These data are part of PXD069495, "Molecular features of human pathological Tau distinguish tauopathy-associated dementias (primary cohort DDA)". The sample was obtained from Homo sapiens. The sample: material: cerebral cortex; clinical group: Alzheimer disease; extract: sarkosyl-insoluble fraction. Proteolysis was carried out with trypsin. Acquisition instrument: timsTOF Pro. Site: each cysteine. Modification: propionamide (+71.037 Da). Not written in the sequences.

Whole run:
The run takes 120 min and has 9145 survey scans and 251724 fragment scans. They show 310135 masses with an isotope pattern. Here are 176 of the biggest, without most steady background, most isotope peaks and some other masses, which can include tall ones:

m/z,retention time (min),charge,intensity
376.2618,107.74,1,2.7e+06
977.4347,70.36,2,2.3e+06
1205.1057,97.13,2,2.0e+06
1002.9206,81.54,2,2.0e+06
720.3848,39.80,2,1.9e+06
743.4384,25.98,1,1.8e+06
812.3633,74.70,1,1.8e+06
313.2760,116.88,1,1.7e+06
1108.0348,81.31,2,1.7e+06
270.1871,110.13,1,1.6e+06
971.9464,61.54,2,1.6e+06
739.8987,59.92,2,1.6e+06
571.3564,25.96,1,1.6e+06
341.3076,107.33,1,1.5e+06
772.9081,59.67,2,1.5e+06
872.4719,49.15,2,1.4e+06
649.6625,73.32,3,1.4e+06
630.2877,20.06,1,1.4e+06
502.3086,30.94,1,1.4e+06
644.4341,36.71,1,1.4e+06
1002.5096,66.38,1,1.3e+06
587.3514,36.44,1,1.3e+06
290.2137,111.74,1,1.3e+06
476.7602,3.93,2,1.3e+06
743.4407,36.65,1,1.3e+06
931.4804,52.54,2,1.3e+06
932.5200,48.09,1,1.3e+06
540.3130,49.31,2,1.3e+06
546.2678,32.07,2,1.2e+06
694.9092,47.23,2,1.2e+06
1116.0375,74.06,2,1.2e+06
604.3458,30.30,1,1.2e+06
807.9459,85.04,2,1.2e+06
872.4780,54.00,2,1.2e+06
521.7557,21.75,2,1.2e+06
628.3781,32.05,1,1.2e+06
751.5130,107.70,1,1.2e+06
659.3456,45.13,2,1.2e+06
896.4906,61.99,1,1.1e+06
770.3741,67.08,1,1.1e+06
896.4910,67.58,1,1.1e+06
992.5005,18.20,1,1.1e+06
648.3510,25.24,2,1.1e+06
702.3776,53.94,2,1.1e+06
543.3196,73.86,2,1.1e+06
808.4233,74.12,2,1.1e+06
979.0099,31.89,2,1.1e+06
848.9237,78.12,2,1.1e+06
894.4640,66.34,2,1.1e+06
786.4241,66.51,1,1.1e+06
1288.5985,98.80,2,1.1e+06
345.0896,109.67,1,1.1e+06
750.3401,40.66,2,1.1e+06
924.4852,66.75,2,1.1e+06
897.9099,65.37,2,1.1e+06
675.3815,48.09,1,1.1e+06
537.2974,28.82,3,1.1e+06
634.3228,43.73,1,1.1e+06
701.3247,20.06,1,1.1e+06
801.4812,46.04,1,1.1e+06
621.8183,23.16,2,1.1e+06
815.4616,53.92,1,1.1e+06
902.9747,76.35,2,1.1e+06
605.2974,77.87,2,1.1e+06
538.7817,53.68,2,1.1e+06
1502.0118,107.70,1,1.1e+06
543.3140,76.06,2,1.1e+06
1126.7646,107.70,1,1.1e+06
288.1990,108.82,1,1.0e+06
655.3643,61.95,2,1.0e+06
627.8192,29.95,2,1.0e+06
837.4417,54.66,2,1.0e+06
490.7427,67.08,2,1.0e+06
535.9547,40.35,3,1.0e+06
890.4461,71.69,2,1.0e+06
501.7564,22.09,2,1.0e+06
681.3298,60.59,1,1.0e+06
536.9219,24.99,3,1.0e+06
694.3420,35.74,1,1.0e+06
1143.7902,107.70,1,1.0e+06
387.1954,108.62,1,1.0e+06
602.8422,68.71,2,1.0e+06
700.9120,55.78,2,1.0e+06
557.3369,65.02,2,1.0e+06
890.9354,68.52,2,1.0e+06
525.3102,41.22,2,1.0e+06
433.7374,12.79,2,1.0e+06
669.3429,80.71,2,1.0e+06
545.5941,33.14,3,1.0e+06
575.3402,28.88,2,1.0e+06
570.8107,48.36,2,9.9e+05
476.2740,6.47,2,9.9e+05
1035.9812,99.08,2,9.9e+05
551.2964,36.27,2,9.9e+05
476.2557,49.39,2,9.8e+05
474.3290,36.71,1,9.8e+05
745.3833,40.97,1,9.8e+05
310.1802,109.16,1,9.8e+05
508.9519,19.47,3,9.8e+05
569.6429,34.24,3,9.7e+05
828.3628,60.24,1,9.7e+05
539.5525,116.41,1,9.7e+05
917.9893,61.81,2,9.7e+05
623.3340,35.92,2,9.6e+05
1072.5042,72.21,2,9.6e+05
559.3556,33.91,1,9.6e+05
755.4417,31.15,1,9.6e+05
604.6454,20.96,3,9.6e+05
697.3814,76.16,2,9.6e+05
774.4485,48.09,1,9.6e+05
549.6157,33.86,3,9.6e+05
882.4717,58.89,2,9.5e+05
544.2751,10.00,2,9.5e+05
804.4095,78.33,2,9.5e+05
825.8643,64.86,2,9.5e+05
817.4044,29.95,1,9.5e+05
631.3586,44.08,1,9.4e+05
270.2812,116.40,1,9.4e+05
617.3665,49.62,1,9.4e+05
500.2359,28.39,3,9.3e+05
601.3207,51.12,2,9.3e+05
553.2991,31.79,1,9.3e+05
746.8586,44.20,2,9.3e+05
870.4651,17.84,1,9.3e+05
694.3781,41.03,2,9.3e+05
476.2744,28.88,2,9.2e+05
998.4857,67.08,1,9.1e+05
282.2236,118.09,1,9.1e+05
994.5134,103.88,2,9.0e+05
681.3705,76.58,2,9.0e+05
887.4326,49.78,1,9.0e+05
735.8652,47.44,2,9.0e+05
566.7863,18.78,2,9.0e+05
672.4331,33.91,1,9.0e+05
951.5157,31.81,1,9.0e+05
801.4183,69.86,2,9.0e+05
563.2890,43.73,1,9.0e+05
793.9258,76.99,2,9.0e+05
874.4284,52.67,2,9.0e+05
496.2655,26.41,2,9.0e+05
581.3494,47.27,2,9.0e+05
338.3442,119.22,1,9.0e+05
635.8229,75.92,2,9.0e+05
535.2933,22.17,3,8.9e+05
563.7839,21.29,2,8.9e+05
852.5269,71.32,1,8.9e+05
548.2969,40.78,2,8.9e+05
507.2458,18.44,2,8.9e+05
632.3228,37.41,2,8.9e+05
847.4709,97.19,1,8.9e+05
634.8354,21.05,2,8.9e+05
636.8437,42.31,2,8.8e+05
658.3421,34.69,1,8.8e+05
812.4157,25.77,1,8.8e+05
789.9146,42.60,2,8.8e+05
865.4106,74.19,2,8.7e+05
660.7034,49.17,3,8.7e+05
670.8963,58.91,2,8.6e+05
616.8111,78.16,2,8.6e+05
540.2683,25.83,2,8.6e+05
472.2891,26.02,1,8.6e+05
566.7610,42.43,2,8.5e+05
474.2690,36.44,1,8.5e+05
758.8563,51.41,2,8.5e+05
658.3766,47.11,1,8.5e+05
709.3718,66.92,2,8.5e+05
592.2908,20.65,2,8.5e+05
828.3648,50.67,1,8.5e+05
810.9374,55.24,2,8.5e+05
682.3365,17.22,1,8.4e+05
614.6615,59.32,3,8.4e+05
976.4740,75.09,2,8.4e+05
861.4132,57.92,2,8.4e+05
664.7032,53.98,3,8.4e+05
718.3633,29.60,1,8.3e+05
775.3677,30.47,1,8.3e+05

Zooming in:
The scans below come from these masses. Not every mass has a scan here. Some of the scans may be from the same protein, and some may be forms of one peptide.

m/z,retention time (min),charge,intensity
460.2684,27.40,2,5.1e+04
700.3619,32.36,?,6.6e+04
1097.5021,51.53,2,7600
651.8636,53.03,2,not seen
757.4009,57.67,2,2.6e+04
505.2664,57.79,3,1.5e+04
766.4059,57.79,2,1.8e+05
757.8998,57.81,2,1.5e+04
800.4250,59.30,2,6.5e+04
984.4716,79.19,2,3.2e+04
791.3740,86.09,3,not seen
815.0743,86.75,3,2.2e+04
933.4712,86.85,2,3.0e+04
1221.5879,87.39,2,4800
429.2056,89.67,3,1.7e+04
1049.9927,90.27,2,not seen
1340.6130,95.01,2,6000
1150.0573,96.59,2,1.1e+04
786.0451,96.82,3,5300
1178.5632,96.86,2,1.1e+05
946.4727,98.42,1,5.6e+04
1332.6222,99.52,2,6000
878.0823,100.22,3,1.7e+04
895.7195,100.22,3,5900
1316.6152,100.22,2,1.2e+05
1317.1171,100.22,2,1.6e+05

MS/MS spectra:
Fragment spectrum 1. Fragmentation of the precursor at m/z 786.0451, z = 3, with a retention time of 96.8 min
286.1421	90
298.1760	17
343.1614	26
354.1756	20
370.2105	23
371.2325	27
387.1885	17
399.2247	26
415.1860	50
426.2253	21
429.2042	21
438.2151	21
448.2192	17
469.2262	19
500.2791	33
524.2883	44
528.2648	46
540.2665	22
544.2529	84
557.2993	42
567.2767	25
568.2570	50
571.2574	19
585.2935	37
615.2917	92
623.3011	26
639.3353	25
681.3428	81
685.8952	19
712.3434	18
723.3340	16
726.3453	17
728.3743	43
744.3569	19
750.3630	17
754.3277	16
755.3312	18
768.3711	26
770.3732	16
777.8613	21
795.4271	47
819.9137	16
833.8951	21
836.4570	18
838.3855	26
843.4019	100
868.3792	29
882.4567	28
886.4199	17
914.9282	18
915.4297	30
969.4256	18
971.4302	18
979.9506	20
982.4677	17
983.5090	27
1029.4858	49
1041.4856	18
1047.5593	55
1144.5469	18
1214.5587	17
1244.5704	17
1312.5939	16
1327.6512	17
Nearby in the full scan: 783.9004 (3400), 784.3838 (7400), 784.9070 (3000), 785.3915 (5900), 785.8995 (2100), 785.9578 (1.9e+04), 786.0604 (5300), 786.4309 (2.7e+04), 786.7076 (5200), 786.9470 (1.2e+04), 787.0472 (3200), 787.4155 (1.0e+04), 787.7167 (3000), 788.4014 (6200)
Interpreted peaks: y(5) = 544.25; y(6) +A = 615.29; y(7) +I = 728.37; y(8) +D = 843.40; y(9) +W = 1029.49; y(11) +TN = 1244.57; y(16)^2 = 886.42; y(17)^2 +G = 914.93; b(3) +GVE = 286.14; b(4) +I = 399.22; b(5) +E = 528.26; b(6) +G = 585.29; b(8) +PL = 795.43; b(9) +S = 882.46; b(10) +T = 983.51; b(13) +ETN = 1327.65; b(6)-18 = 567.28; int(PLS) = 298.18; int(HMIS) = 469.23; y(17)^2 13C = 915.43
Assignment: GVEIEGPLSTETNWDIAHMISG (prob. 0.99)
Source protein: Proteasome subunit beta type-4 (PSMB4, P28070)

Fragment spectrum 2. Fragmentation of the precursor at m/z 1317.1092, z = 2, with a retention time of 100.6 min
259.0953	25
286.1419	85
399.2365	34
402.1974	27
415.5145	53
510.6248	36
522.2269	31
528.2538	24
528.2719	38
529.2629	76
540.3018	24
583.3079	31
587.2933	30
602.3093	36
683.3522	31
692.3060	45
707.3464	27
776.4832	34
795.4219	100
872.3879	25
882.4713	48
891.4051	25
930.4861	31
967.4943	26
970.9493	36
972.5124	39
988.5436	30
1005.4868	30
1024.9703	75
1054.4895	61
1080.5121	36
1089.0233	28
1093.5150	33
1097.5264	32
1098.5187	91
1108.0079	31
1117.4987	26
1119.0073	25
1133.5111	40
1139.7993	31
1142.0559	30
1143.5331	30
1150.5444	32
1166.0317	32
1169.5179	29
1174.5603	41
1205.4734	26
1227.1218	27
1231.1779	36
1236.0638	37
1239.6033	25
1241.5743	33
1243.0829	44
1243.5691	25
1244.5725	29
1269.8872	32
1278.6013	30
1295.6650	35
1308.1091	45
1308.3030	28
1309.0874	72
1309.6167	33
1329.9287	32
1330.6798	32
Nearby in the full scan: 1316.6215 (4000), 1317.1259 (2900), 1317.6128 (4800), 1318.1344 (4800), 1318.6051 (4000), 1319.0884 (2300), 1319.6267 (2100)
Interpreted peaks: none made
Assignment: no peptide assigned

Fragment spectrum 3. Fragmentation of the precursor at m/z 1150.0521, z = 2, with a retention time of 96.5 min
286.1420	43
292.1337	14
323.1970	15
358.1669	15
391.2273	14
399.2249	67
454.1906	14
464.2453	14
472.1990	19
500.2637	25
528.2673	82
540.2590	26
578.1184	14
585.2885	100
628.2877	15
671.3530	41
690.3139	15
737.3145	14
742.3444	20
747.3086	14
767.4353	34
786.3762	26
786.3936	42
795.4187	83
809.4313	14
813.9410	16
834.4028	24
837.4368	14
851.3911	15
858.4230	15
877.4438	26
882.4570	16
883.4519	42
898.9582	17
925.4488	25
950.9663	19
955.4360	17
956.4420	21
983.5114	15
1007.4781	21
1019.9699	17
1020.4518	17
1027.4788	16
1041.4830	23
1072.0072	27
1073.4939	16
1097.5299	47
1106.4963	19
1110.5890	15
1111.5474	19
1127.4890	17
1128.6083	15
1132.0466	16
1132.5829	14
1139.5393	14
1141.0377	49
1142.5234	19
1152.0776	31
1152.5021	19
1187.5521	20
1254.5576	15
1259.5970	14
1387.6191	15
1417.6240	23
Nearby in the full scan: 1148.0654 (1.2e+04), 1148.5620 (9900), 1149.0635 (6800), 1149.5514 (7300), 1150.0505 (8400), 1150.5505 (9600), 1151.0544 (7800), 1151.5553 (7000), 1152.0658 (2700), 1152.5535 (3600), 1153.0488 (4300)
Against scan 1, the neutral mass is about 57.02 Da lighter. The peaks in common include that scan's b(3), b(4), b(5), b(6), b(8), b(9) and b(10). Shifted by that mass: scan 1's y(7) to 671.35 (y(6) here), y(8) to 786.38 (y(7) here), y(11) to 1187.55 (y(10) here).
Interpreted peaks: y(6) = 671.35; y(7) +D = 786.38; y(10) +TNW = 1187.55; y(12) +TE = 1417.62; y(18)^2 = 1007.48; y(19)^2 +E = 1072.01; b(3) +GVE = 286.14; b(4) +I = 399.22; b(5) +E = 528.27; b(6) +G = 585.29; b(8) +PL = 795.42; b(9) +S = 882.46; b(10) +T = 983.51; b(20)^2 = 1097.53; y(5)-18 = 540.26; a(8) = 767.44; p-18^2 = 1141.04
Assignment: GVEIEGPLSTETNWDIAHMIS (prob. 0.99)
Source protein: Proteasome subunit beta type-4 (PSMB4, P28070)

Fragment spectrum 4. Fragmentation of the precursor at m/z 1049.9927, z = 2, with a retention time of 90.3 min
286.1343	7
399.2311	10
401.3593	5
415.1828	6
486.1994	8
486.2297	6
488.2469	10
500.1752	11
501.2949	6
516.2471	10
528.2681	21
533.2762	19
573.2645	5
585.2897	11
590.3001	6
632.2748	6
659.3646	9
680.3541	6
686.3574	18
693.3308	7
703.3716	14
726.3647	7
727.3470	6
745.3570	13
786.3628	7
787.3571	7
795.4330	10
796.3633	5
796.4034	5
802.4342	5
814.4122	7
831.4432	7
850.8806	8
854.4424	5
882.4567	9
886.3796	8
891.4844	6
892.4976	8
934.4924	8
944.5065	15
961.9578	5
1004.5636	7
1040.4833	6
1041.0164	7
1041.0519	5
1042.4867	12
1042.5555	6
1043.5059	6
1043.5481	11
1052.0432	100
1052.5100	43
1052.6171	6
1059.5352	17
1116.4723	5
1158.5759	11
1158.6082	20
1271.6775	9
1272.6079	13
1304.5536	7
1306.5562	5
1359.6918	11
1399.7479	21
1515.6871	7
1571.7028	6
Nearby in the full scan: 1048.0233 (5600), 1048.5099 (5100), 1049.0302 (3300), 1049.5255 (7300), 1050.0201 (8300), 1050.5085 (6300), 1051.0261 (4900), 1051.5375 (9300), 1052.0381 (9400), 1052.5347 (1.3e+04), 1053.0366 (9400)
Relative to scan 3, this peptide measures about 200.12 Da lighter. Shared peaks include scan 3's b(3), b(4), b(5), b(6), b(8) and b(9).
Interpreted peaks: y(7) = 886.38; y(9) +ET = 1116.47; y(11) +ST = 1304.55; y(14) +GPL = 1571.70; y(14)^2 = 786.36; y(15)^2 +E = 850.88; b(3) +GVE = 286.13; b(4) +I = 399.23; b(5) +E = 528.27; b(6) +G = 585.29; b(8) +PL = 795.43; b(9) +S = 882.46
Assignment: GVEIEGPLSTETNWDIAHM (prob. 0.85)
Source protein: Proteasome subunit beta type-4 (PSMB4, P28070)

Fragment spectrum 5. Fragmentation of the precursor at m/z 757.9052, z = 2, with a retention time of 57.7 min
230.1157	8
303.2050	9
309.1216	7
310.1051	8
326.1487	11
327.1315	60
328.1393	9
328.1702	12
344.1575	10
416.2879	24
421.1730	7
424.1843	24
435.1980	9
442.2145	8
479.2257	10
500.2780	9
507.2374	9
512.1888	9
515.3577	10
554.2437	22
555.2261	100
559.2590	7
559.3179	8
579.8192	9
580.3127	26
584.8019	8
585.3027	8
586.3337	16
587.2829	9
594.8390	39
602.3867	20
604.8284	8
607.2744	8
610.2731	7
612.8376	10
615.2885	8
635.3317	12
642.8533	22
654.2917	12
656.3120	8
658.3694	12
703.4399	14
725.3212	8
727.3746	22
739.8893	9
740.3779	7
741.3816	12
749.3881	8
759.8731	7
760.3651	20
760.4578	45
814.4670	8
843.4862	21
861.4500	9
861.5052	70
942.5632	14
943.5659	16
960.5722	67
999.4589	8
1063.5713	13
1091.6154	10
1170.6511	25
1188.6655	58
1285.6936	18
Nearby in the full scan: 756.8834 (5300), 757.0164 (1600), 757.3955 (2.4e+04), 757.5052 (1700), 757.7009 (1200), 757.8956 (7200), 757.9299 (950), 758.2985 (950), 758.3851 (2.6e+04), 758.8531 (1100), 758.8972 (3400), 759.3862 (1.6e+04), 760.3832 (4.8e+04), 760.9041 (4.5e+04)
Interpreted peaks: y(3) +GVK = 303.21; y(4) +L = 416.29; y(5) +V = 515.36; y(6) +S = 602.39; y(7) +T = 703.44; y(8) +G = 760.46; y(9) +T = 861.51; y(10) +V = 960.57; y(11) +M = 1091.62; y(12) +P = 1188.67; y(12)^2 = 594.84; y(13) +N(-17.03) = 1285.69; b(2) +TQ = 230.12; b(3) +N(-17.03) = 327.13; b(4) +P = 424.18; b(5) +M = 555.23; b(6) +V = 654.29; y(9)-18 = 843.49; y(10)-18 = 942.56; y(12)-18 = 1170.65; y(12)-17^2 = 586.33; b(3)-18 = 309.12; b(3)-17 = 310.11; p-17^2 = 749.39; int(PMV) = 328.17; y(10)-18 13C = 943.57
Assignment: TQN(-17.03)PMVTGTSVLGVK (prob. 0.85)
Source protein: Proteasome subunit beta type-4 (PSMB4, P28070)

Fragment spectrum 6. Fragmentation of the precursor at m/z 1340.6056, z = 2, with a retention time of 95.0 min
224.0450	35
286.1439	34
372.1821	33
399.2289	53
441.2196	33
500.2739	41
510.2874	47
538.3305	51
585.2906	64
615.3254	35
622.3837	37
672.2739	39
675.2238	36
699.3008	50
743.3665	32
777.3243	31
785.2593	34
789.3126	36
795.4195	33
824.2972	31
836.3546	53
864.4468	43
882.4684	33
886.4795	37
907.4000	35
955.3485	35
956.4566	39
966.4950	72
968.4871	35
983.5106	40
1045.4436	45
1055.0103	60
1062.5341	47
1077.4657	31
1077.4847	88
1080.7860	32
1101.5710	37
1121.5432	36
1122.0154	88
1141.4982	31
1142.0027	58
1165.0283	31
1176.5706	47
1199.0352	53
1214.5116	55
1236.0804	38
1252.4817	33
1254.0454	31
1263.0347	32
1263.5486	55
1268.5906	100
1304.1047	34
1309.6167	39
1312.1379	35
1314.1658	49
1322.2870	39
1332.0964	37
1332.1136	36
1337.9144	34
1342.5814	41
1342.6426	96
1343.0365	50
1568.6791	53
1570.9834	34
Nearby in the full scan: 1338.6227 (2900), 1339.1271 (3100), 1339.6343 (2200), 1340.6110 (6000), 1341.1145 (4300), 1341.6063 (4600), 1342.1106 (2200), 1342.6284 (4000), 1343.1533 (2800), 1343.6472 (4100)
Interpreted peaks: y(6) = 699.30; y(7) +H = 836.35; y(8) +A = 907.40; y(13) = 1568.68; y(20)^2 = 1141.50; b(3) +GVE = 286.14; b(4) +I = 399.23; b(6) +EG = 585.29; b(8) +PL = 795.42; b(9) +S = 882.47; b(10) +T = 983.51; b(21)^2 = 1165.03; y(22)-17^2 = 1254.05; b(9)-18 = 864.45; b(13)-18 = 1309.62; p-17^2 = 1332.10; y(20)^2 13C = 1142.00
Assignment: GVEIEGPLSTETNW(+31.99)DIAHM(+15.99)ISGFE (prob. 0.35)
Source protein: Proteasome subunit beta type-4 (PSMB4, P28070), if the peptide is right

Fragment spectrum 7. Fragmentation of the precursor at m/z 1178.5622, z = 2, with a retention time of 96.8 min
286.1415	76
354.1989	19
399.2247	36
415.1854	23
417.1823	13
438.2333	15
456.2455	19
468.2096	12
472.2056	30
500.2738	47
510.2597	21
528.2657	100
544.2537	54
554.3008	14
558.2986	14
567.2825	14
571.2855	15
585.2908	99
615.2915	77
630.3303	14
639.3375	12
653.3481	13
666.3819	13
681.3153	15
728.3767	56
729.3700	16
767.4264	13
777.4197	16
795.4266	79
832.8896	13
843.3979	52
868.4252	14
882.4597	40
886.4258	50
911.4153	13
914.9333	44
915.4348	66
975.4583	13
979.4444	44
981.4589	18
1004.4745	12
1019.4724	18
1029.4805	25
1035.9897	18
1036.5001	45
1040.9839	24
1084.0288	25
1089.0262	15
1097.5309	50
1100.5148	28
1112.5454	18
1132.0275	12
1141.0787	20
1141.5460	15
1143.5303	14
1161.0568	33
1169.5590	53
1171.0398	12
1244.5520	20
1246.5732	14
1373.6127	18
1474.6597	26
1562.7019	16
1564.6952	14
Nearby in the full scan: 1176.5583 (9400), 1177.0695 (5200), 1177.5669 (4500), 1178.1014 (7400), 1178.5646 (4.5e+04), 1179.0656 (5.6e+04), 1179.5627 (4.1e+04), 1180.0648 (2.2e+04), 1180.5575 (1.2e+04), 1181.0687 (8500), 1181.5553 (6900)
Same neutral mass as scan 1, in a different charge state and at about the same time. Shared peaks include scan 1's y(5), y(6), y(7), y(8), y(9), y(11), y(16)^2 and y(17)^2.
Interpreted peaks: y(5) = 544.25; y(6) +A = 615.29; y(7) +I = 728.38; y(8) +D = 843.40; y(9) +W = 1029.48; y(10) +N = 1143.53; y(11) +T = 1244.55; y(12) +E = 1373.61; y(13) +T = 1474.66; y(16)^2 +PLS = 886.43; y(17)^2 +G = 914.93; y(18)^2 +E = 979.44; y(19)^2 +I = 1035.99; y(20)^2 +E = 1100.51; b(3) +GVE = 286.14; b(4) +I = 399.22; b(5) +E = 528.27; b(6) +G = 585.29; b(8) +PL = 795.43; b(9) +S = 882.46; b(11) +TE = 1112.55; b(18)^2 = 975.46; b(19)^2 +M = 1040.98; b(20)^2 +I = 1097.53; y(21)-17^2 = 1141.55; b(5)-18 = 510.26; b(6)-18 = 567.28; b(8)-18 = 777.42; b(20)-17^2 = 1089.03; b(21)-18^2 = 1132.03; a(5) = 500.27; a(8) = 767.43; p-18^2 = 1169.56; y(17)^2 13C = 915.43
Assignment: GVEIEGPLSTETNWDIAHMISG (prob. 0.99)
Source protein: Proteasome subunit beta type-4 (PSMB4, P28070)

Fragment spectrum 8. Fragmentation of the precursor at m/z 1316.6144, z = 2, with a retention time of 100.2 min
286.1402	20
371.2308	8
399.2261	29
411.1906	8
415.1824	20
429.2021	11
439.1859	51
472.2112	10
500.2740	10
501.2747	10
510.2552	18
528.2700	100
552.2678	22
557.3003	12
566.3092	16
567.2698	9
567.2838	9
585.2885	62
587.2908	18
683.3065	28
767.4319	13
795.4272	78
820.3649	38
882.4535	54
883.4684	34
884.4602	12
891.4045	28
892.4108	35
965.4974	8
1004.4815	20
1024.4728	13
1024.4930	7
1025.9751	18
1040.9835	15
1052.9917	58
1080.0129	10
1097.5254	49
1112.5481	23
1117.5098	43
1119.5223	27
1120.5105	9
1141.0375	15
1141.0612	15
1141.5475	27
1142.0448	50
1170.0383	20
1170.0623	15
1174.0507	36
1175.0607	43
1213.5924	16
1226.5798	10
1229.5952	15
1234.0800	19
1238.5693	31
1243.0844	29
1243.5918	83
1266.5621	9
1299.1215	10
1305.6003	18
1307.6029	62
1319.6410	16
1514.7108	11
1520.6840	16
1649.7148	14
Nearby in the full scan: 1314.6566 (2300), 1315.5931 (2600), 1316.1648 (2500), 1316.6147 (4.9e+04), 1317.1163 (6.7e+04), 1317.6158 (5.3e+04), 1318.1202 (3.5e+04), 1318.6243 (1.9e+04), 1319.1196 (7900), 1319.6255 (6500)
Against scan 1, this peptide measures about 276.10 Da heavier. Recurring here: that scan's b(3), b(4), b(5), b(6), b(8) and b(9). Shifted by that mass: scan 1's y(5) to 820.36 (y(7) here), y(6) to 891.40 (y(8) here), y(7) to 1004.48 (y(9) here), y(8) to 1119.52 (y(10) here), y(9) to 1305.60 (y(11) here).
Interpreted peaks: y(4) = 439.19; y(5) +I = 552.27; y(6) +M = 683.31; y(7) +H = 820.36; y(8) +A = 891.40; y(9) +I = 1004.48; y(10) +D = 1119.52; y(11) +W = 1305.60; y(13) +TN = 1520.68; y(14) +E = 1649.71; y(18)^2 = 1024.47; y(19)^2 +G = 1052.99; y(20)^2 +E = 1117.51; y(21)^2 +I = 1174.05; y(22)^2 +E = 1238.57; b(3) +GVE = 286.14; b(4) +I = 399.23; b(5) +E = 528.27; b(6) +G = 585.29; b(8) +PL = 795.43; b(9) +S = 882.45; b(11) +TE = 1112.55; b(12) +T = 1213.59; b(19)^2 = 1040.98; b(20)^2 +I = 1097.53; b(21)^2 +S = 1141.04; b(23)^2 +GF = 1243.08; b(5)-18 = 510.26; b(6)-18 = 567.28; b(10)-18 = 965.50; b(23)-18^2 = 1234.08; a(4) = 371.23; a(5) = 500.27; a(8) = 767.43; p-18^2 = 1307.60; b(21)^2 13C = 1141.55; b(21)^2 13C2 = 1142.04; b(23)^2 13C = 1243.59
Assignment: GVEIEGPLSTETNWDIAHMISGFE (prob. 0.99)
Source protein: Proteasome subunit beta type-4 (PSMB4, P28070)

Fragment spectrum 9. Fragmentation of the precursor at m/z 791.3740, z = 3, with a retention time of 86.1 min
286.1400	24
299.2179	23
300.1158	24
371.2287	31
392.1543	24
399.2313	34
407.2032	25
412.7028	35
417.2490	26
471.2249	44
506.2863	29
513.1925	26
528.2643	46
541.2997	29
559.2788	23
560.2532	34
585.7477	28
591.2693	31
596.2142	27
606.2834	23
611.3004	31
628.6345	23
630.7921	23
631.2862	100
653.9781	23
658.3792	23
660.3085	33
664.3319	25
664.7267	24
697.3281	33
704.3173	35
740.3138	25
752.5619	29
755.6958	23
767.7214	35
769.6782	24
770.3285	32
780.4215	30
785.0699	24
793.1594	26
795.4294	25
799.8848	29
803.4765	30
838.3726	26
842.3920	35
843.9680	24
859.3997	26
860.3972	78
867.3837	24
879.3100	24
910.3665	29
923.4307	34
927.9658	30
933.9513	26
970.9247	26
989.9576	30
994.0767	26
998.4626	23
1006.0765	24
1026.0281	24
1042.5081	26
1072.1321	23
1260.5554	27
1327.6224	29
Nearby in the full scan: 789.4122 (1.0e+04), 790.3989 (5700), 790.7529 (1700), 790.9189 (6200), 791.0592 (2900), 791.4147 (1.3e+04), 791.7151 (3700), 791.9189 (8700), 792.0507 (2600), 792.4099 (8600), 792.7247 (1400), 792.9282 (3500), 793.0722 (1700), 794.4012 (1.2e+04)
Relative to scan 1, this peptide measures about 15.99 Da heavier. Shared peaks include scan 1's b(3), b(4), b(5), b(8) and b(13). Moved by the same mass: that scan's y(5) to 560.25, y(6) to 631.29, y(8) to 859.40, y(11) to 1260.56.
Interpreted peaks: y(5) = 560.25; y(6) +A = 631.29; y(8) +DI = 859.40; y(11) +TNW = 1260.56; y(11)^2 = 630.79; b(3) +GVE = 286.14; b(4) +I = 399.23; b(5) +E = 528.26; b(8) +GPL = 795.43; b(13) = 1327.62; b(7)-18 = 664.33; a(4) = 371.23
Assignment: GVEIEGPLSTETNWDIAHM(+15.99)ISG (prob. 0.85)
Source protein: Proteasome subunit beta type-4 (PSMB4, P28070)

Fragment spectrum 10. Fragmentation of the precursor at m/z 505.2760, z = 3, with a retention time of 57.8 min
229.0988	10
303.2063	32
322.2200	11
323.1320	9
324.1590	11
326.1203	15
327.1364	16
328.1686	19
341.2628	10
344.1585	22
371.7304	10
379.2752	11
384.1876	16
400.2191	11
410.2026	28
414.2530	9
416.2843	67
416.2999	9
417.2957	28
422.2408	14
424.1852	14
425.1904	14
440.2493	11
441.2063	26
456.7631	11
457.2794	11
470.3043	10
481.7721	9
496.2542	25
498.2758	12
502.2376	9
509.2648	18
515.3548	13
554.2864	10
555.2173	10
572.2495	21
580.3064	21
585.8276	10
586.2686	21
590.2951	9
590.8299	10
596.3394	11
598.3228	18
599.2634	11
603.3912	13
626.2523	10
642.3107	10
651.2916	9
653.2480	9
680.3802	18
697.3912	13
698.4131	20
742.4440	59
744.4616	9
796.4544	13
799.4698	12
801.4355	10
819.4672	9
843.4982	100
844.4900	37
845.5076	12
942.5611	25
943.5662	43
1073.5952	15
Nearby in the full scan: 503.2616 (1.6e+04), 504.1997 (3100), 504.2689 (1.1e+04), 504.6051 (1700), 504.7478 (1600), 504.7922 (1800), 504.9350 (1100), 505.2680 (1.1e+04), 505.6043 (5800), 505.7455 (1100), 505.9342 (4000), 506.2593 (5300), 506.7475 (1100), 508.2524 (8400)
Interpreted peaks: y(3) +GVK = 303.21; y(4) +L = 416.28; y(5) +V = 515.35; y(8) +GT(-18.01)S = 742.44; y(8)^2 = 371.73; y(9) +T = 843.50; y(10) +V = 942.56; y(11) +M = 1073.60; y(12)^2 +P = 585.83; b(3) +TQN = 344.16; b(4) +P = 441.21; b(5) +M = 572.25; b(3)-17 = 327.14; b(4)-17 = 424.19; b(5)-17 = 555.22; int(PMV) = 328.17
Assignment: TQNPMVTGT(-18.01)SVLGVK (prob. 0.50); or TQNPMVTGTS(-18.01)VLGVK (prob. 0.40)
Source protein: Proteasome subunit beta type-4 (PSMB4, P28070)

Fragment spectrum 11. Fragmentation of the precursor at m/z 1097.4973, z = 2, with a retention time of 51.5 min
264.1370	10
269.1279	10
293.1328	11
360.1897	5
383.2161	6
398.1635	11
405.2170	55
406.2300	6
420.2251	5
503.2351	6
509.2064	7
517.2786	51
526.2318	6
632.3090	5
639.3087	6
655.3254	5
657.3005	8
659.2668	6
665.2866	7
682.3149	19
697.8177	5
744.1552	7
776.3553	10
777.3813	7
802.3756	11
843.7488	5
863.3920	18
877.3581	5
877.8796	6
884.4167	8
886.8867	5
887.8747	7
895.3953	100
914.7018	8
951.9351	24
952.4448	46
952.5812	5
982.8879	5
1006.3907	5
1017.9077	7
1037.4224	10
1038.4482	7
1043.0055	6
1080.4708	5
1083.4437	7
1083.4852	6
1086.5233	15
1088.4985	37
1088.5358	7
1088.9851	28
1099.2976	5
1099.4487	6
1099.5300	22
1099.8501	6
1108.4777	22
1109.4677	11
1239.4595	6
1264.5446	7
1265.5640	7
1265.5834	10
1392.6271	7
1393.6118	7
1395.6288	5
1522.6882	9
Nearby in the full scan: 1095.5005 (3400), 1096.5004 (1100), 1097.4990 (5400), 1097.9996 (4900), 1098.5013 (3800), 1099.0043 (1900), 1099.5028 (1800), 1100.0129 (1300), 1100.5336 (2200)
Interpreted peaks: y(3) +SWK = 420.23; y(4) +P = 517.28; y(5) +D = 632.31; y(7) +GS = 776.36; y(8) +S = 863.39; y(10) +AC = 1108.48; y(13) +QGV = 1392.63; y(17)^2 = 895.40; y(18)^2 +L = 951.94; b(3) +QYL = 405.22; b(7) = 802.38; b(10) +QGV = 1086.52; y(17)-17^2 = 886.89; b(6)-18 = 655.33; a(2) = 264.14; p-18^2 = 1088.50; p-17^2 = 1088.99; y(18)^2 13C = 952.44
Assignment: QYLPGNEQGVACSGSDPSWK (prob. 0.99)
Source protein: Probable cytosolic iron-sulfur protein assembly protein CIAO1 (CIAO1, O76071)

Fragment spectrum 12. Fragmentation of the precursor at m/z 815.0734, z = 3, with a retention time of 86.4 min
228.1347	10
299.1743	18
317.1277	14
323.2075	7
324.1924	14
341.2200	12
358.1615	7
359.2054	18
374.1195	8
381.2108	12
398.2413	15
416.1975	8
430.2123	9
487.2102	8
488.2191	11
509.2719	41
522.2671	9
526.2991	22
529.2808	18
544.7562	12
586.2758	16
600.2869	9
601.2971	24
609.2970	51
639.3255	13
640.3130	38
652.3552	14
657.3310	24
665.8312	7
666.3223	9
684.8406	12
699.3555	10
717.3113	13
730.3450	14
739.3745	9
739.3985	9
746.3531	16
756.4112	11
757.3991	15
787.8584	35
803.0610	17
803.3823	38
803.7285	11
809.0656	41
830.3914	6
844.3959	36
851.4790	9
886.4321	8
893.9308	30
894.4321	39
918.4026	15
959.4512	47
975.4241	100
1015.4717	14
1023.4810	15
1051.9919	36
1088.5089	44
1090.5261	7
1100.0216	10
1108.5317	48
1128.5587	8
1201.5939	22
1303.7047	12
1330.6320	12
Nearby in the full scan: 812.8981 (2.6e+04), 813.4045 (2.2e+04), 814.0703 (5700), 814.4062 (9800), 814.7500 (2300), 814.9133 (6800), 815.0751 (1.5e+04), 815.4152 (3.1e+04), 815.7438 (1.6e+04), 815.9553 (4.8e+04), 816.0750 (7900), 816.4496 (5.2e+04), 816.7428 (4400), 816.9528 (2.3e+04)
Interpreted peaks: y(3) +SPR = 359.21; y(4) +Y = 522.27; y(5) +S = 609.30; y(6) +H = 746.35; y(7) +G = 803.38; y(8) +D = 918.40; y(9) +G = 975.42; y(9)^2 = 488.22; y(10) +L = 1088.51; y(10)^2 = 544.76; y(11) +L = 1201.59; y(11)^2 = 601.30; y(12) +E = 1330.63; y(12)^2 = 665.83; y(13)^2 +E = 730.35; y(14)^2 +D = 787.86; y(15)^2 +I = 844.40; y(16)^2 +V = 893.93; y(17)^2 +M = 959.45; y(18)^2 +Q = 1023.48; y(19)^2 +G = 1051.99; y(20)^2 +L = 1108.53; b(2) +QV = 228.13; b(3) +L = 341.22; b(4) +G = 398.24; b(5) +Q = 526.30; b(6) +M = 657.33; b(7) +V = 756.41; y(20)-17^2 = 1100.02; b(3)-18 = 323.21; b(3)-17 = 324.19; b(4)-17 = 381.21; b(5)-17 = 509.27; b(6)-18 = 639.33; b(6)-17 = 640.31; b(7)-17 = 739.37; b(8)-18 = 851.48; p-18^3 = 809.07; int(GQM) = 317.13; int(IDE) = 358.16; int(DEE) = 374.12; int(GQMV) = 416.20; int(LGQM) = 430.21; y(16)^2 13C = 894.43
Assignment: QVLGQMVIDEELLGDGHSYSPR (prob. 0.99)
Source protein: Proteasome subunit beta type-4 (PSMB4, P28070)

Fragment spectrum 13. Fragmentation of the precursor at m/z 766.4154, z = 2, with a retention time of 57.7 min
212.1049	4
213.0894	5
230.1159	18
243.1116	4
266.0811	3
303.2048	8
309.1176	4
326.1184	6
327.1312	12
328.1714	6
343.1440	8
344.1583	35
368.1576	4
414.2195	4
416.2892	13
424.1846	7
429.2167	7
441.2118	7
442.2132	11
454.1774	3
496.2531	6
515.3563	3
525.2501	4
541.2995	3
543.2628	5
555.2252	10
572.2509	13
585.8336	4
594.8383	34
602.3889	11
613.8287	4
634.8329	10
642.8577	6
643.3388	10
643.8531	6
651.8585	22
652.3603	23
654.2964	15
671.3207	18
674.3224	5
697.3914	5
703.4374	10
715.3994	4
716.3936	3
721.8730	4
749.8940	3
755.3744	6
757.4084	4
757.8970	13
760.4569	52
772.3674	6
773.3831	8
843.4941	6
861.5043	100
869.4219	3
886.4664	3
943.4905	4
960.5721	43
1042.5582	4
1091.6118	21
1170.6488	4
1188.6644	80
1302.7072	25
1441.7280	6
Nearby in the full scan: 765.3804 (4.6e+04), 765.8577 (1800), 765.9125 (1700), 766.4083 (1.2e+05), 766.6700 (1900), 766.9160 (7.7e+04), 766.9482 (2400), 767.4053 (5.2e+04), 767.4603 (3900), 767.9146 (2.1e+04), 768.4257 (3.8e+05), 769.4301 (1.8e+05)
Compared with scan 5, this peptide measures about 17.02 Da heavier. Recurring here: scan 5's y(6), y(7), y(8), y(9), y(10), y(11), y(12) and y(12)^2. Shifted by that mass: scan 5's b(3) to 344.16, b(4) to 441.21, b(5) to 572.25, b(6) to 671.32, y(13) to 1302.71.
Interpreted peaks: y(3) +GVK = 303.20; y(4) +L = 416.29; y(5) +V = 515.36; y(6) +S = 602.39; y(7) +T = 703.44; y(8) +G = 760.46; y(9) +T = 861.50; y(10) +V = 960.57; y(11) +M = 1091.61; y(12) +P = 1188.66; y(12)^2 = 594.84; y(13) +N = 1302.71; y(13)^2 = 651.86; b(2) +TQ = 230.12; b(3) +N = 344.16; b(4) +P = 441.21; b(5) +M = 572.25; b(6) +V = 671.32; b(7) +T = 772.37; y(9)-18 = 843.49; y(12)-18 = 1170.65; y(12)-18^2 = 585.83; y(13)-18^2 = 642.86; y(13)-17^2 = 643.34; b(2)-18 = 212.10; b(2)-17 = 213.09; b(3)-17 = 327.13; b(4)-17 = 424.18; b(5)-17 = 555.23; b(6)-17 = 654.30; p-18^2 = 757.41; p-17^2 = 757.90; int(QN) = 243.11; int(PMV) = 328.17; int(NPM) = 343.14; int(PMVT) = 429.22; int(NPMV) = 442.21; y(13)^2 13C = 652.36
Assignment: TQNPMVTGTSVLGVK (prob. 0.99)
Source protein: Proteasome subunit beta type-4 (PSMB4, P28070)

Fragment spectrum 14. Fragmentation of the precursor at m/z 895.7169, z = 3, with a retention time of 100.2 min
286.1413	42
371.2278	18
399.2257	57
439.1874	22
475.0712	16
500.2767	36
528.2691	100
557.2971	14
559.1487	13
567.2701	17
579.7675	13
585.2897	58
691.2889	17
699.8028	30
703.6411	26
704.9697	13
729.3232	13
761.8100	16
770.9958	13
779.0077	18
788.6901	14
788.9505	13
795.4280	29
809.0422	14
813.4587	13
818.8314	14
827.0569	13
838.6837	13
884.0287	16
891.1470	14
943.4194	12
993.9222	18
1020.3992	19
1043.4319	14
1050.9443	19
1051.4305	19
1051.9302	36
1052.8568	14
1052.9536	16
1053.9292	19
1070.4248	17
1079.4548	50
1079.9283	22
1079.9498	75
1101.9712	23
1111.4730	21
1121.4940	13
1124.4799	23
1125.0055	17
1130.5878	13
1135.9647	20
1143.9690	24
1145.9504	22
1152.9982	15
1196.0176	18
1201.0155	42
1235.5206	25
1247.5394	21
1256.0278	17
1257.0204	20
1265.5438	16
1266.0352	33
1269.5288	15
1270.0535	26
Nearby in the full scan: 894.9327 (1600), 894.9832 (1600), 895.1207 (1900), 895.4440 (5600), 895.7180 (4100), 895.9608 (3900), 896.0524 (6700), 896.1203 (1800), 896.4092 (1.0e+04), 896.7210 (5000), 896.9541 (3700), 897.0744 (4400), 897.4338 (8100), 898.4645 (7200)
Interpreted peaks: y(4) = 439.19; y(18)^2 = 1050.94; y(19)^2 +G = 1079.45; y(20)^2 +E = 1143.97; b(3) +GVE = 286.14; b(4) +I = 399.23; b(5) +E = 528.27; b(6) +G = 585.29; b(8) +PL = 795.43; b(22)^2 = 1196.02; y(22)-18^2 = 1256.03; a(4) = 371.23; a(5) = 500.28; a(6) = 557.30; y(19)^2 13C = 1079.95
Assignment: GVEIEGPLSTETNWDIAHMISGFE plus an iron(III) ion in place of three protons (+52.911 Da), site not determined (prob. 0.40)
Source protein: Proteasome subunit beta type-4 (PSMB4, P28070), if the peptide is right

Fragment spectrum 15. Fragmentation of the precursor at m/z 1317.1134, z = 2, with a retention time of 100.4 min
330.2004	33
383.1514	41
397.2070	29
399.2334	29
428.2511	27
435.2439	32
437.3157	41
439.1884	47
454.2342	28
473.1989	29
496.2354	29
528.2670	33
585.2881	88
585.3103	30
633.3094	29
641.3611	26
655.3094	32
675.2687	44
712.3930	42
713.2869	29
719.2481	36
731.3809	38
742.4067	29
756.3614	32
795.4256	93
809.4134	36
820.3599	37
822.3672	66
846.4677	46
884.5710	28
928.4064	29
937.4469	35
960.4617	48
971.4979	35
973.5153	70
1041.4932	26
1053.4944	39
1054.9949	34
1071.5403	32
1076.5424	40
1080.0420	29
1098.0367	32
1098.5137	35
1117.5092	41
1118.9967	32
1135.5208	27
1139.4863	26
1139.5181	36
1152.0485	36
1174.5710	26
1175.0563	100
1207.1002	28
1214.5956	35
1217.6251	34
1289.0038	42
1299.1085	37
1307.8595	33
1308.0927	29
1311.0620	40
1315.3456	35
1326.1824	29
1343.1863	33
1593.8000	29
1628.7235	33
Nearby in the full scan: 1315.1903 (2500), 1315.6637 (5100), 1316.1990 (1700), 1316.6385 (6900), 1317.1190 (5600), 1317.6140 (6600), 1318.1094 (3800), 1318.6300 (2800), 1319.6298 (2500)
Interpreted peaks: y(4) = 439.19; y(7) +HMI = 820.36; y(19)^2 = 1053.49; y(21)^2 +IE = 1174.57; b(4) = 399.23; b(5) +E = 528.27; b(6) +G = 585.29; b(8) +PL = 795.43; b(19)^2 = 1041.49; b(20)^2 +I = 1098.04; p-18^2 = 1308.09
Assignment: GVEIEGPLSTETN(+0.98)WDIAHMISGFE (prob. 0.40)
Source protein: Proteasome subunit beta type-4 (PSMB4, P28070), if the peptide is right

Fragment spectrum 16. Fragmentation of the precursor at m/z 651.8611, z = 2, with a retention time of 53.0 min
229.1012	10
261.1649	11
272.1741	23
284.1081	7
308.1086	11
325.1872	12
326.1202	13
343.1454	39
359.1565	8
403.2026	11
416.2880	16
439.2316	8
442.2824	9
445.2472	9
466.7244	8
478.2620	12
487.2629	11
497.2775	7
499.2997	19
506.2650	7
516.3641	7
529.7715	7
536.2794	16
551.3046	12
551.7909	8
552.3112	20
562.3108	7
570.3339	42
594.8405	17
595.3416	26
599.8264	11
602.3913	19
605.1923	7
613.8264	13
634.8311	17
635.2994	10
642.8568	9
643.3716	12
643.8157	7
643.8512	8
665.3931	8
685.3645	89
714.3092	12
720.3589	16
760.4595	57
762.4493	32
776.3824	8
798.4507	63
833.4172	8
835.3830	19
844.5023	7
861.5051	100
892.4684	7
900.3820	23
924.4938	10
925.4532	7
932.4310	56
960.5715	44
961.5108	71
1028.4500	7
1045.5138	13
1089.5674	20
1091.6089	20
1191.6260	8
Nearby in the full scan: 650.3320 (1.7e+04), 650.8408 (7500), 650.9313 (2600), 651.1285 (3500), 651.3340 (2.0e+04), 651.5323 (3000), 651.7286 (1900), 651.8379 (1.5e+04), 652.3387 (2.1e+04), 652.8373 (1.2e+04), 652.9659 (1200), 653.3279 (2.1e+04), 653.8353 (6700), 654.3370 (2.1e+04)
Against scan 13, this peptide measures about 229.11 Da lighter. The peaks in common include that scan's y(4), y(6), y(8), y(9), y(10), y(11) and y(12)^2. Shifted by that mass: that scan's b(5) to 343.15 (b(3) here).
Interpreted peaks: y(4) = 416.29; y(6) +SV = 602.39; y(8) +GT = 760.46; y(9) +T = 861.51; y(10) +V = 960.57; y(11) +M = 1091.61; y(12)^2 +P = 594.84; b(3) +NPM = 343.15; b(3)-17 = 326.12; p-18^2 = 642.86
Assignment: NPMVTGTSVLGVK (prob. 0.99)
Source protein: Proteasome subunit beta type-4 (PSMB4, P28070)

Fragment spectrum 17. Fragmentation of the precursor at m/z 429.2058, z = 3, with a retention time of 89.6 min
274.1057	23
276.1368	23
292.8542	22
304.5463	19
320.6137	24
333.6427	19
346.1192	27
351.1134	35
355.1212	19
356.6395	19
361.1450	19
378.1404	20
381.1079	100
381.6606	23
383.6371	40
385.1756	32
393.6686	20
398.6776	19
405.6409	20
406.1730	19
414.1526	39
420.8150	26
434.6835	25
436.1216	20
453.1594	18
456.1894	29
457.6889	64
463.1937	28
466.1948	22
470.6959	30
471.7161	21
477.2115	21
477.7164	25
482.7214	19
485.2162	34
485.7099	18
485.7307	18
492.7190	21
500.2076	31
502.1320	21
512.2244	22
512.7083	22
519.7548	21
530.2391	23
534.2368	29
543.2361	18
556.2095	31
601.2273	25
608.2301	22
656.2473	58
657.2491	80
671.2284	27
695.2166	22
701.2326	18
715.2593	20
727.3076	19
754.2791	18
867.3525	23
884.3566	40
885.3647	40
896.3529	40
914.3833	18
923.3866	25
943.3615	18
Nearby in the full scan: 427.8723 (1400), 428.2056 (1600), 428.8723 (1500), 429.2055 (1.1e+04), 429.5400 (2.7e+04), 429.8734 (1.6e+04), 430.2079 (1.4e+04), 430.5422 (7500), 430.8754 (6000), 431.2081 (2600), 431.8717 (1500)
Interpreted peaks: none made
Assignment: unknown

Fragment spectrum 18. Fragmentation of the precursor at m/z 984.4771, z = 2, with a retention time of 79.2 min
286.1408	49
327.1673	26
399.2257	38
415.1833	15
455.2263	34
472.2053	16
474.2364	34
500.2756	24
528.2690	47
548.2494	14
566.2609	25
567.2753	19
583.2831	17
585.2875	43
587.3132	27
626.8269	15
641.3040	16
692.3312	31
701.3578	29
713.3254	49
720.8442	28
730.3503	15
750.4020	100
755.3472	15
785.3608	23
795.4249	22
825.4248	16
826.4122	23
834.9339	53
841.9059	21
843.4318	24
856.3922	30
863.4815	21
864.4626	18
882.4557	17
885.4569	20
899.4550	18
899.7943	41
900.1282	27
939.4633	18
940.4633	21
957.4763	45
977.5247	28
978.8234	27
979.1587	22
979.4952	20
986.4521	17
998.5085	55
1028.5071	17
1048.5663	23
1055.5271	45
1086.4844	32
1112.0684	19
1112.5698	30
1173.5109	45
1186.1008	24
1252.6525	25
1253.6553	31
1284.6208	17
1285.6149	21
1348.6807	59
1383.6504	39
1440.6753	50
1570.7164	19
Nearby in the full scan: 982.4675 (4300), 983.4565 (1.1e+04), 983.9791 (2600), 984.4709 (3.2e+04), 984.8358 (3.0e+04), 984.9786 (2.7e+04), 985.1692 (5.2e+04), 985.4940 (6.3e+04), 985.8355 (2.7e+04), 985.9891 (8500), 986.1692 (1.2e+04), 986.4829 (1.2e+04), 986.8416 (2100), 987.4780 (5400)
Against scan 4, this peptide measures about 131.03 Da lighter. Shared peaks include that scan's b(3), b(4), b(5), b(6), b(8) and b(9). Shifted by that mass, divided by the ion's charge: scan 4's y(7) to 755.35 (y(6) here), y(11) to 1173.51 (y(10) here), y(14) to 1440.68 (y(13) here), y(14)^2 to 720.84 (y(13)^2 here), y(15)^2 to 785.36 (y(14)^2 here).
Interpreted peaks: y(4) = 455.23; y(5) +W = 641.30; y(6) +N = 755.35; y(7) +T = 856.39; y(9) +TE = 1086.48; y(10) +S = 1173.51; y(12) +PL = 1383.65; y(12)^2 = 692.33; y(13) +G = 1440.68; y(13)^2 = 720.84; y(14)^2 +E = 785.36; y(15)^2 +I = 841.91; b(3) +GVE = 286.14; b(4) +I = 399.23; b(5) +E = 528.27; b(6) +G = 585.29; b(8) +PL = 795.42; b(9) +S = 882.46; b(6)-18 = 567.28
Assignment: GVEIEGPLSTETNWDIAH (prob. 0.99)
Source protein: Proteasome subunit beta type-4 (PSMB4, P28070)

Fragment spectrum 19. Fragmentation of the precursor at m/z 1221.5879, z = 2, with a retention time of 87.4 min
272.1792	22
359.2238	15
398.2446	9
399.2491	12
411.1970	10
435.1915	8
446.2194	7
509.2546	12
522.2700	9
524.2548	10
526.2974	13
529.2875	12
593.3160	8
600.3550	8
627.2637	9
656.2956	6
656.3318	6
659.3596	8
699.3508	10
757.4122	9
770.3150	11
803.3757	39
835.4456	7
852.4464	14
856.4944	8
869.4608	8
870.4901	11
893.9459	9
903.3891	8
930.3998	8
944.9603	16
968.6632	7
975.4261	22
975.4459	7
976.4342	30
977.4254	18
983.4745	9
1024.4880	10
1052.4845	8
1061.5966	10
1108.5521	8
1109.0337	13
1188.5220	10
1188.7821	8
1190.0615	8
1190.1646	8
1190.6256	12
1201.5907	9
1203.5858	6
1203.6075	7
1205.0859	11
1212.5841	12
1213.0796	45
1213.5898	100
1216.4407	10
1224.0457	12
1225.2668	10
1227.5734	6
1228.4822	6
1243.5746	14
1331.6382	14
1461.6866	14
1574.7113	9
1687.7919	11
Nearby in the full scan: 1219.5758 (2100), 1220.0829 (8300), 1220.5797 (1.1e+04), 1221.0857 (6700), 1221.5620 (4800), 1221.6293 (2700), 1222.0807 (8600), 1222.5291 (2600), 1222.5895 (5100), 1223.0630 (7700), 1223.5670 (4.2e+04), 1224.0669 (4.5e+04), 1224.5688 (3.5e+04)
Relative to scan 12, the neutral mass is about 1.04 Da lighter. Recurring here: that scan's y(4), y(7), y(9), y(11) and y(16)^2. Shifted by that mass: scan 12's b(6) to 656.30.
Interpreted peaks: y(4) = 522.27; y(7) +GHS = 803.38; y(9) +GD = 975.43; y(11) +LL = 1201.59; y(14) +DEE = 1574.71; y(15) +I = 1687.79; y(16)^2 +V = 893.95; b(6) = 656.30; b(9) +VID = 983.47; p-18^2 = 1212.58; p-17^2 = 1213.08; p-17^2 13C = 1213.59
Assignment: (-17.03)-QVLGQM(+15.99)VIDEELLGDGHSYSPR (prob. 0.90)
Source protein: Proteasome subunit beta type-4 (PSMB4, P28070)

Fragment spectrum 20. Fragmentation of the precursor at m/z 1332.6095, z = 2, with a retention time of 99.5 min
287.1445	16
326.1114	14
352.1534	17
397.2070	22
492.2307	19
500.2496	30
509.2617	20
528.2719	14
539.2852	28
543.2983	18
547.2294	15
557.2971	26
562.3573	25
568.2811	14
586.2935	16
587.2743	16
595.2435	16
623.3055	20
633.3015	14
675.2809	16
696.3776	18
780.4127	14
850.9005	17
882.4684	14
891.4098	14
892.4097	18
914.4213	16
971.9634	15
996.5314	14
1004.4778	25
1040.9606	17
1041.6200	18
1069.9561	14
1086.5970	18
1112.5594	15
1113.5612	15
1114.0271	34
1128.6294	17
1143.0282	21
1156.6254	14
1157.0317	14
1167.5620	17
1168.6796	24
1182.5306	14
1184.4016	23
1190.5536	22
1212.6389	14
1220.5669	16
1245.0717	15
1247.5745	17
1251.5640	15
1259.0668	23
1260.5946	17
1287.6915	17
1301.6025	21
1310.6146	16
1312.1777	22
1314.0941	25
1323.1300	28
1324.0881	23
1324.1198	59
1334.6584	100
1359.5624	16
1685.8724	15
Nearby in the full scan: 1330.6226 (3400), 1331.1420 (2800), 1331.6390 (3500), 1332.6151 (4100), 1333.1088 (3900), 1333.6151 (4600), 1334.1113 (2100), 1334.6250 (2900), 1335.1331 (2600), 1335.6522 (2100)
Interpreted peaks: y(3) +GFE = 352.15; y(8) = 891.41; y(9) +I = 1004.48; b(5) = 528.27; b(9) = 882.47; b(11) +TE = 1112.56; b(21)^2 = 1157.03; b(23)^2 +GF = 1259.07; b(13)-17 = 1310.61; p-17^2 = 1324.09; b(11) 13C = 1113.56
Assignment: GVEIEGPLSTETNW(+31.99)DIAHMISGFE (prob. 0.35)
Source protein: Proteasome subunit beta type-4 (PSMB4, P28070), if the peptide is right

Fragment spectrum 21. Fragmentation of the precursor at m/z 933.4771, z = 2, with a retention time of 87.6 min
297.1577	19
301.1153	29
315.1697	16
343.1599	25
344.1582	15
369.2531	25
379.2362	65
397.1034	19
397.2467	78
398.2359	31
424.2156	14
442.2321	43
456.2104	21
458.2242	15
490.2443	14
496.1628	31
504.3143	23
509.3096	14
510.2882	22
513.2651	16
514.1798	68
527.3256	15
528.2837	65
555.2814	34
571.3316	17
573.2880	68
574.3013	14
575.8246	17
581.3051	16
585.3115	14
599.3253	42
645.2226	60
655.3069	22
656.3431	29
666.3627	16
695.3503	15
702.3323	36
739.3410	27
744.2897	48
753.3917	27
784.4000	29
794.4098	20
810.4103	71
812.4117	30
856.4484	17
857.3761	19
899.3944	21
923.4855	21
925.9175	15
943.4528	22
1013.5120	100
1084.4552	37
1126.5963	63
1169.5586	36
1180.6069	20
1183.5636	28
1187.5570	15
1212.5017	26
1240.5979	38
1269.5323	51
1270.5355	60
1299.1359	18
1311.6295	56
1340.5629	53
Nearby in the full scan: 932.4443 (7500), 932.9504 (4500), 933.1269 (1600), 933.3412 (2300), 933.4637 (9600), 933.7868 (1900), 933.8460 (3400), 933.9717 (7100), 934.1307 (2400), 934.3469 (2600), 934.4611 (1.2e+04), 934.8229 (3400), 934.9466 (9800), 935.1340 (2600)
Interpreted peaks: y(6) = 666.36; y(7) +S = 753.39; y(8) +G = 810.41; y(9) +L = 923.49; y(11) +DM = 1169.56; y(12) +A = 1240.60; y(13) +A = 1311.63; b(4) = 343.16; b(5) +V = 442.23; b(9) = 812.41; b(10) +M = 943.45; b(5)-18 = 424.22; b(9)-18 = 794.41
Assignment: EGGVVIAADMLGSYGSLAR (prob. 0.99)
Source protein: Proteasome subunit beta type-4 (PSMB4, P28070)

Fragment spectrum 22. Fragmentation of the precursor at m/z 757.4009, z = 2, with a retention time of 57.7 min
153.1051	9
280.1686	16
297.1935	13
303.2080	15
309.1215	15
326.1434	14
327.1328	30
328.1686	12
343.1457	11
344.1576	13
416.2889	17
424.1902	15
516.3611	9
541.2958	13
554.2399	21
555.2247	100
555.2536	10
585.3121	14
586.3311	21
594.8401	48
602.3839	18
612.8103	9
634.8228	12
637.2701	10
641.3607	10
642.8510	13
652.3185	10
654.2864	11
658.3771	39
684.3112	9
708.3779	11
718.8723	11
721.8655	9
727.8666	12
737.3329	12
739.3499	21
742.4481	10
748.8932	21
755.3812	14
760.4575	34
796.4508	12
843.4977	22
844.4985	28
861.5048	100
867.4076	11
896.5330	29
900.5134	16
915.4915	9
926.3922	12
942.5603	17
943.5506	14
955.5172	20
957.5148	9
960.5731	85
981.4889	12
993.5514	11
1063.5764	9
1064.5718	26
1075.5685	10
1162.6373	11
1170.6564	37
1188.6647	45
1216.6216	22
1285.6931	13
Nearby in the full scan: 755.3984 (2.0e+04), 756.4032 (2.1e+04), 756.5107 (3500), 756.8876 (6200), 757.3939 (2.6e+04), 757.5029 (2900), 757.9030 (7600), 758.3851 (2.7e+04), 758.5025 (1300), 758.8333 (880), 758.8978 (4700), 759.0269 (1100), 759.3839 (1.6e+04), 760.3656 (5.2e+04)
Compared with scan 13, this peptide measures about 18.03 Da lighter. Recurring here: that scan's y(3), y(4), y(6), y(8), y(9), y(10), y(12) and y(12)^2.
Interpreted peaks: y(3) +GVK = 303.21; y(4) +L = 416.29; y(6) +SV = 602.38; y(8) +GT = 760.46; y(9) +T = 861.50; y(10) +V = 960.57; y(12) +PM = 1188.66; y(12)^2 = 594.84; b(3) +T(-18.01)QN = 326.14; b(5) +PM = 554.24; y(8)-18 = 742.45; y(9)-18 = 843.50; y(10)-18 = 942.56; y(10)-17 = 943.55; y(12)-18 = 1170.66; y(12)-17^2 = 586.33; y(13)-17 = 1285.69; y(13)-18^2 = 642.85; b(3)-17 = 309.12; b(7)-17 = 737.33; p-17^2 = 748.89; int(PMV) = 328.17; int(NPM) = 343.15
Assignment: T(-18.01)QNPMVTGTSVLGVK (prob. 0.80)
Source protein: Proteasome subunit beta type-4 (PSMB4, P28070), if the peptide is right

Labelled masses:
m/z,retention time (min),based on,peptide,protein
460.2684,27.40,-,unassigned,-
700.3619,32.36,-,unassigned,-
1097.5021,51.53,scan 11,QYLPGNEQGVACSGSDPSWK,CIAO1
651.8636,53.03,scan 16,NPMVTGTSVLGVK,PSMB4
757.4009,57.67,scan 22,T(-18.01)QNPMVTGTSVLGVK (uncertain),"PSMB4, if the peptide is right"
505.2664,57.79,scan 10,TQNPMVTGT(-18.01)SVLGVK (site uncertain),PSMB4
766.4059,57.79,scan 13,TQNPMVTGTSVLGVK,PSMB4
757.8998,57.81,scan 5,TQN(-17.03)PMVTGTSVLGVK,PSMB4
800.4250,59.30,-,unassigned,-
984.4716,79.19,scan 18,GVEIEGPLSTETNWDIAH,PSMB4
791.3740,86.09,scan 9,GVEIEGPLSTETNWDIAHM(+15.99)ISG,PSMB4
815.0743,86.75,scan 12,QVLGQMVIDEELLGDGHSYSPR,PSMB4
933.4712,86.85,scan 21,EGGVVIAADMLGSYGSLAR,PSMB4
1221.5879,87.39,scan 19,(-17.03)-QVLGQM(+15.99)VIDEELLGDGHSYSPR,PSMB4
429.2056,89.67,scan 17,unassigned,-
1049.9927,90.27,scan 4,GVEIEGPLSTETNWDIAHM,PSMB4
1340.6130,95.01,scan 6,GVEIEGPLSTETNW(+31.99)DIAHM(+15.99)ISGFE (only a guess),"PSMB4, if the peptide is right"
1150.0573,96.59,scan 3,GVEIEGPLSTETNWDIAHMIS,PSMB4
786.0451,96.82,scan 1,GVEIEGPLSTETNWDIAHMISG,PSMB4
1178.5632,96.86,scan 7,GVEIEGPLSTETNWDIAHMISG,PSMB4
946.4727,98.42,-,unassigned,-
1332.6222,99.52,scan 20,GVEIEGPLSTETNW(+31.99)DIAHMISGFE (only a guess),"PSMB4, if the peptide is right"
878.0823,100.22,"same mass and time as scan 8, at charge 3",GVEIEGPLSTETNWDIAHMISGFE,PSMB4
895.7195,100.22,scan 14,GVEIEGPLSTETNWDIAHMISGFE with an iron(III) ion in place of three protons (+52.911 Da) (unlocalised) (only a guess),"PSMB4, if the peptide is right"
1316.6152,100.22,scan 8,GVEIEGPLSTETNWDIAHMISGFE,PSMB4
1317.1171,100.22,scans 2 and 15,GVEIEGPLSTETN(+0.98)WDIAHMISGFE (only a guess),"PSMB4, if the peptide is right"

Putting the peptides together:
- Scans 1, 3, 4, 5, 7, 8, 9, 10, 12, 13, 16, 18, 19 and 21: 9 peptides of Proteasome subunit beta type-4 (PSMB4, P28070). These scans cover residues 46-60, 62-80, 110-131 and 241-264 of its 264 residues. Scans 6, 14, 15, 20 and 22 may belong here too.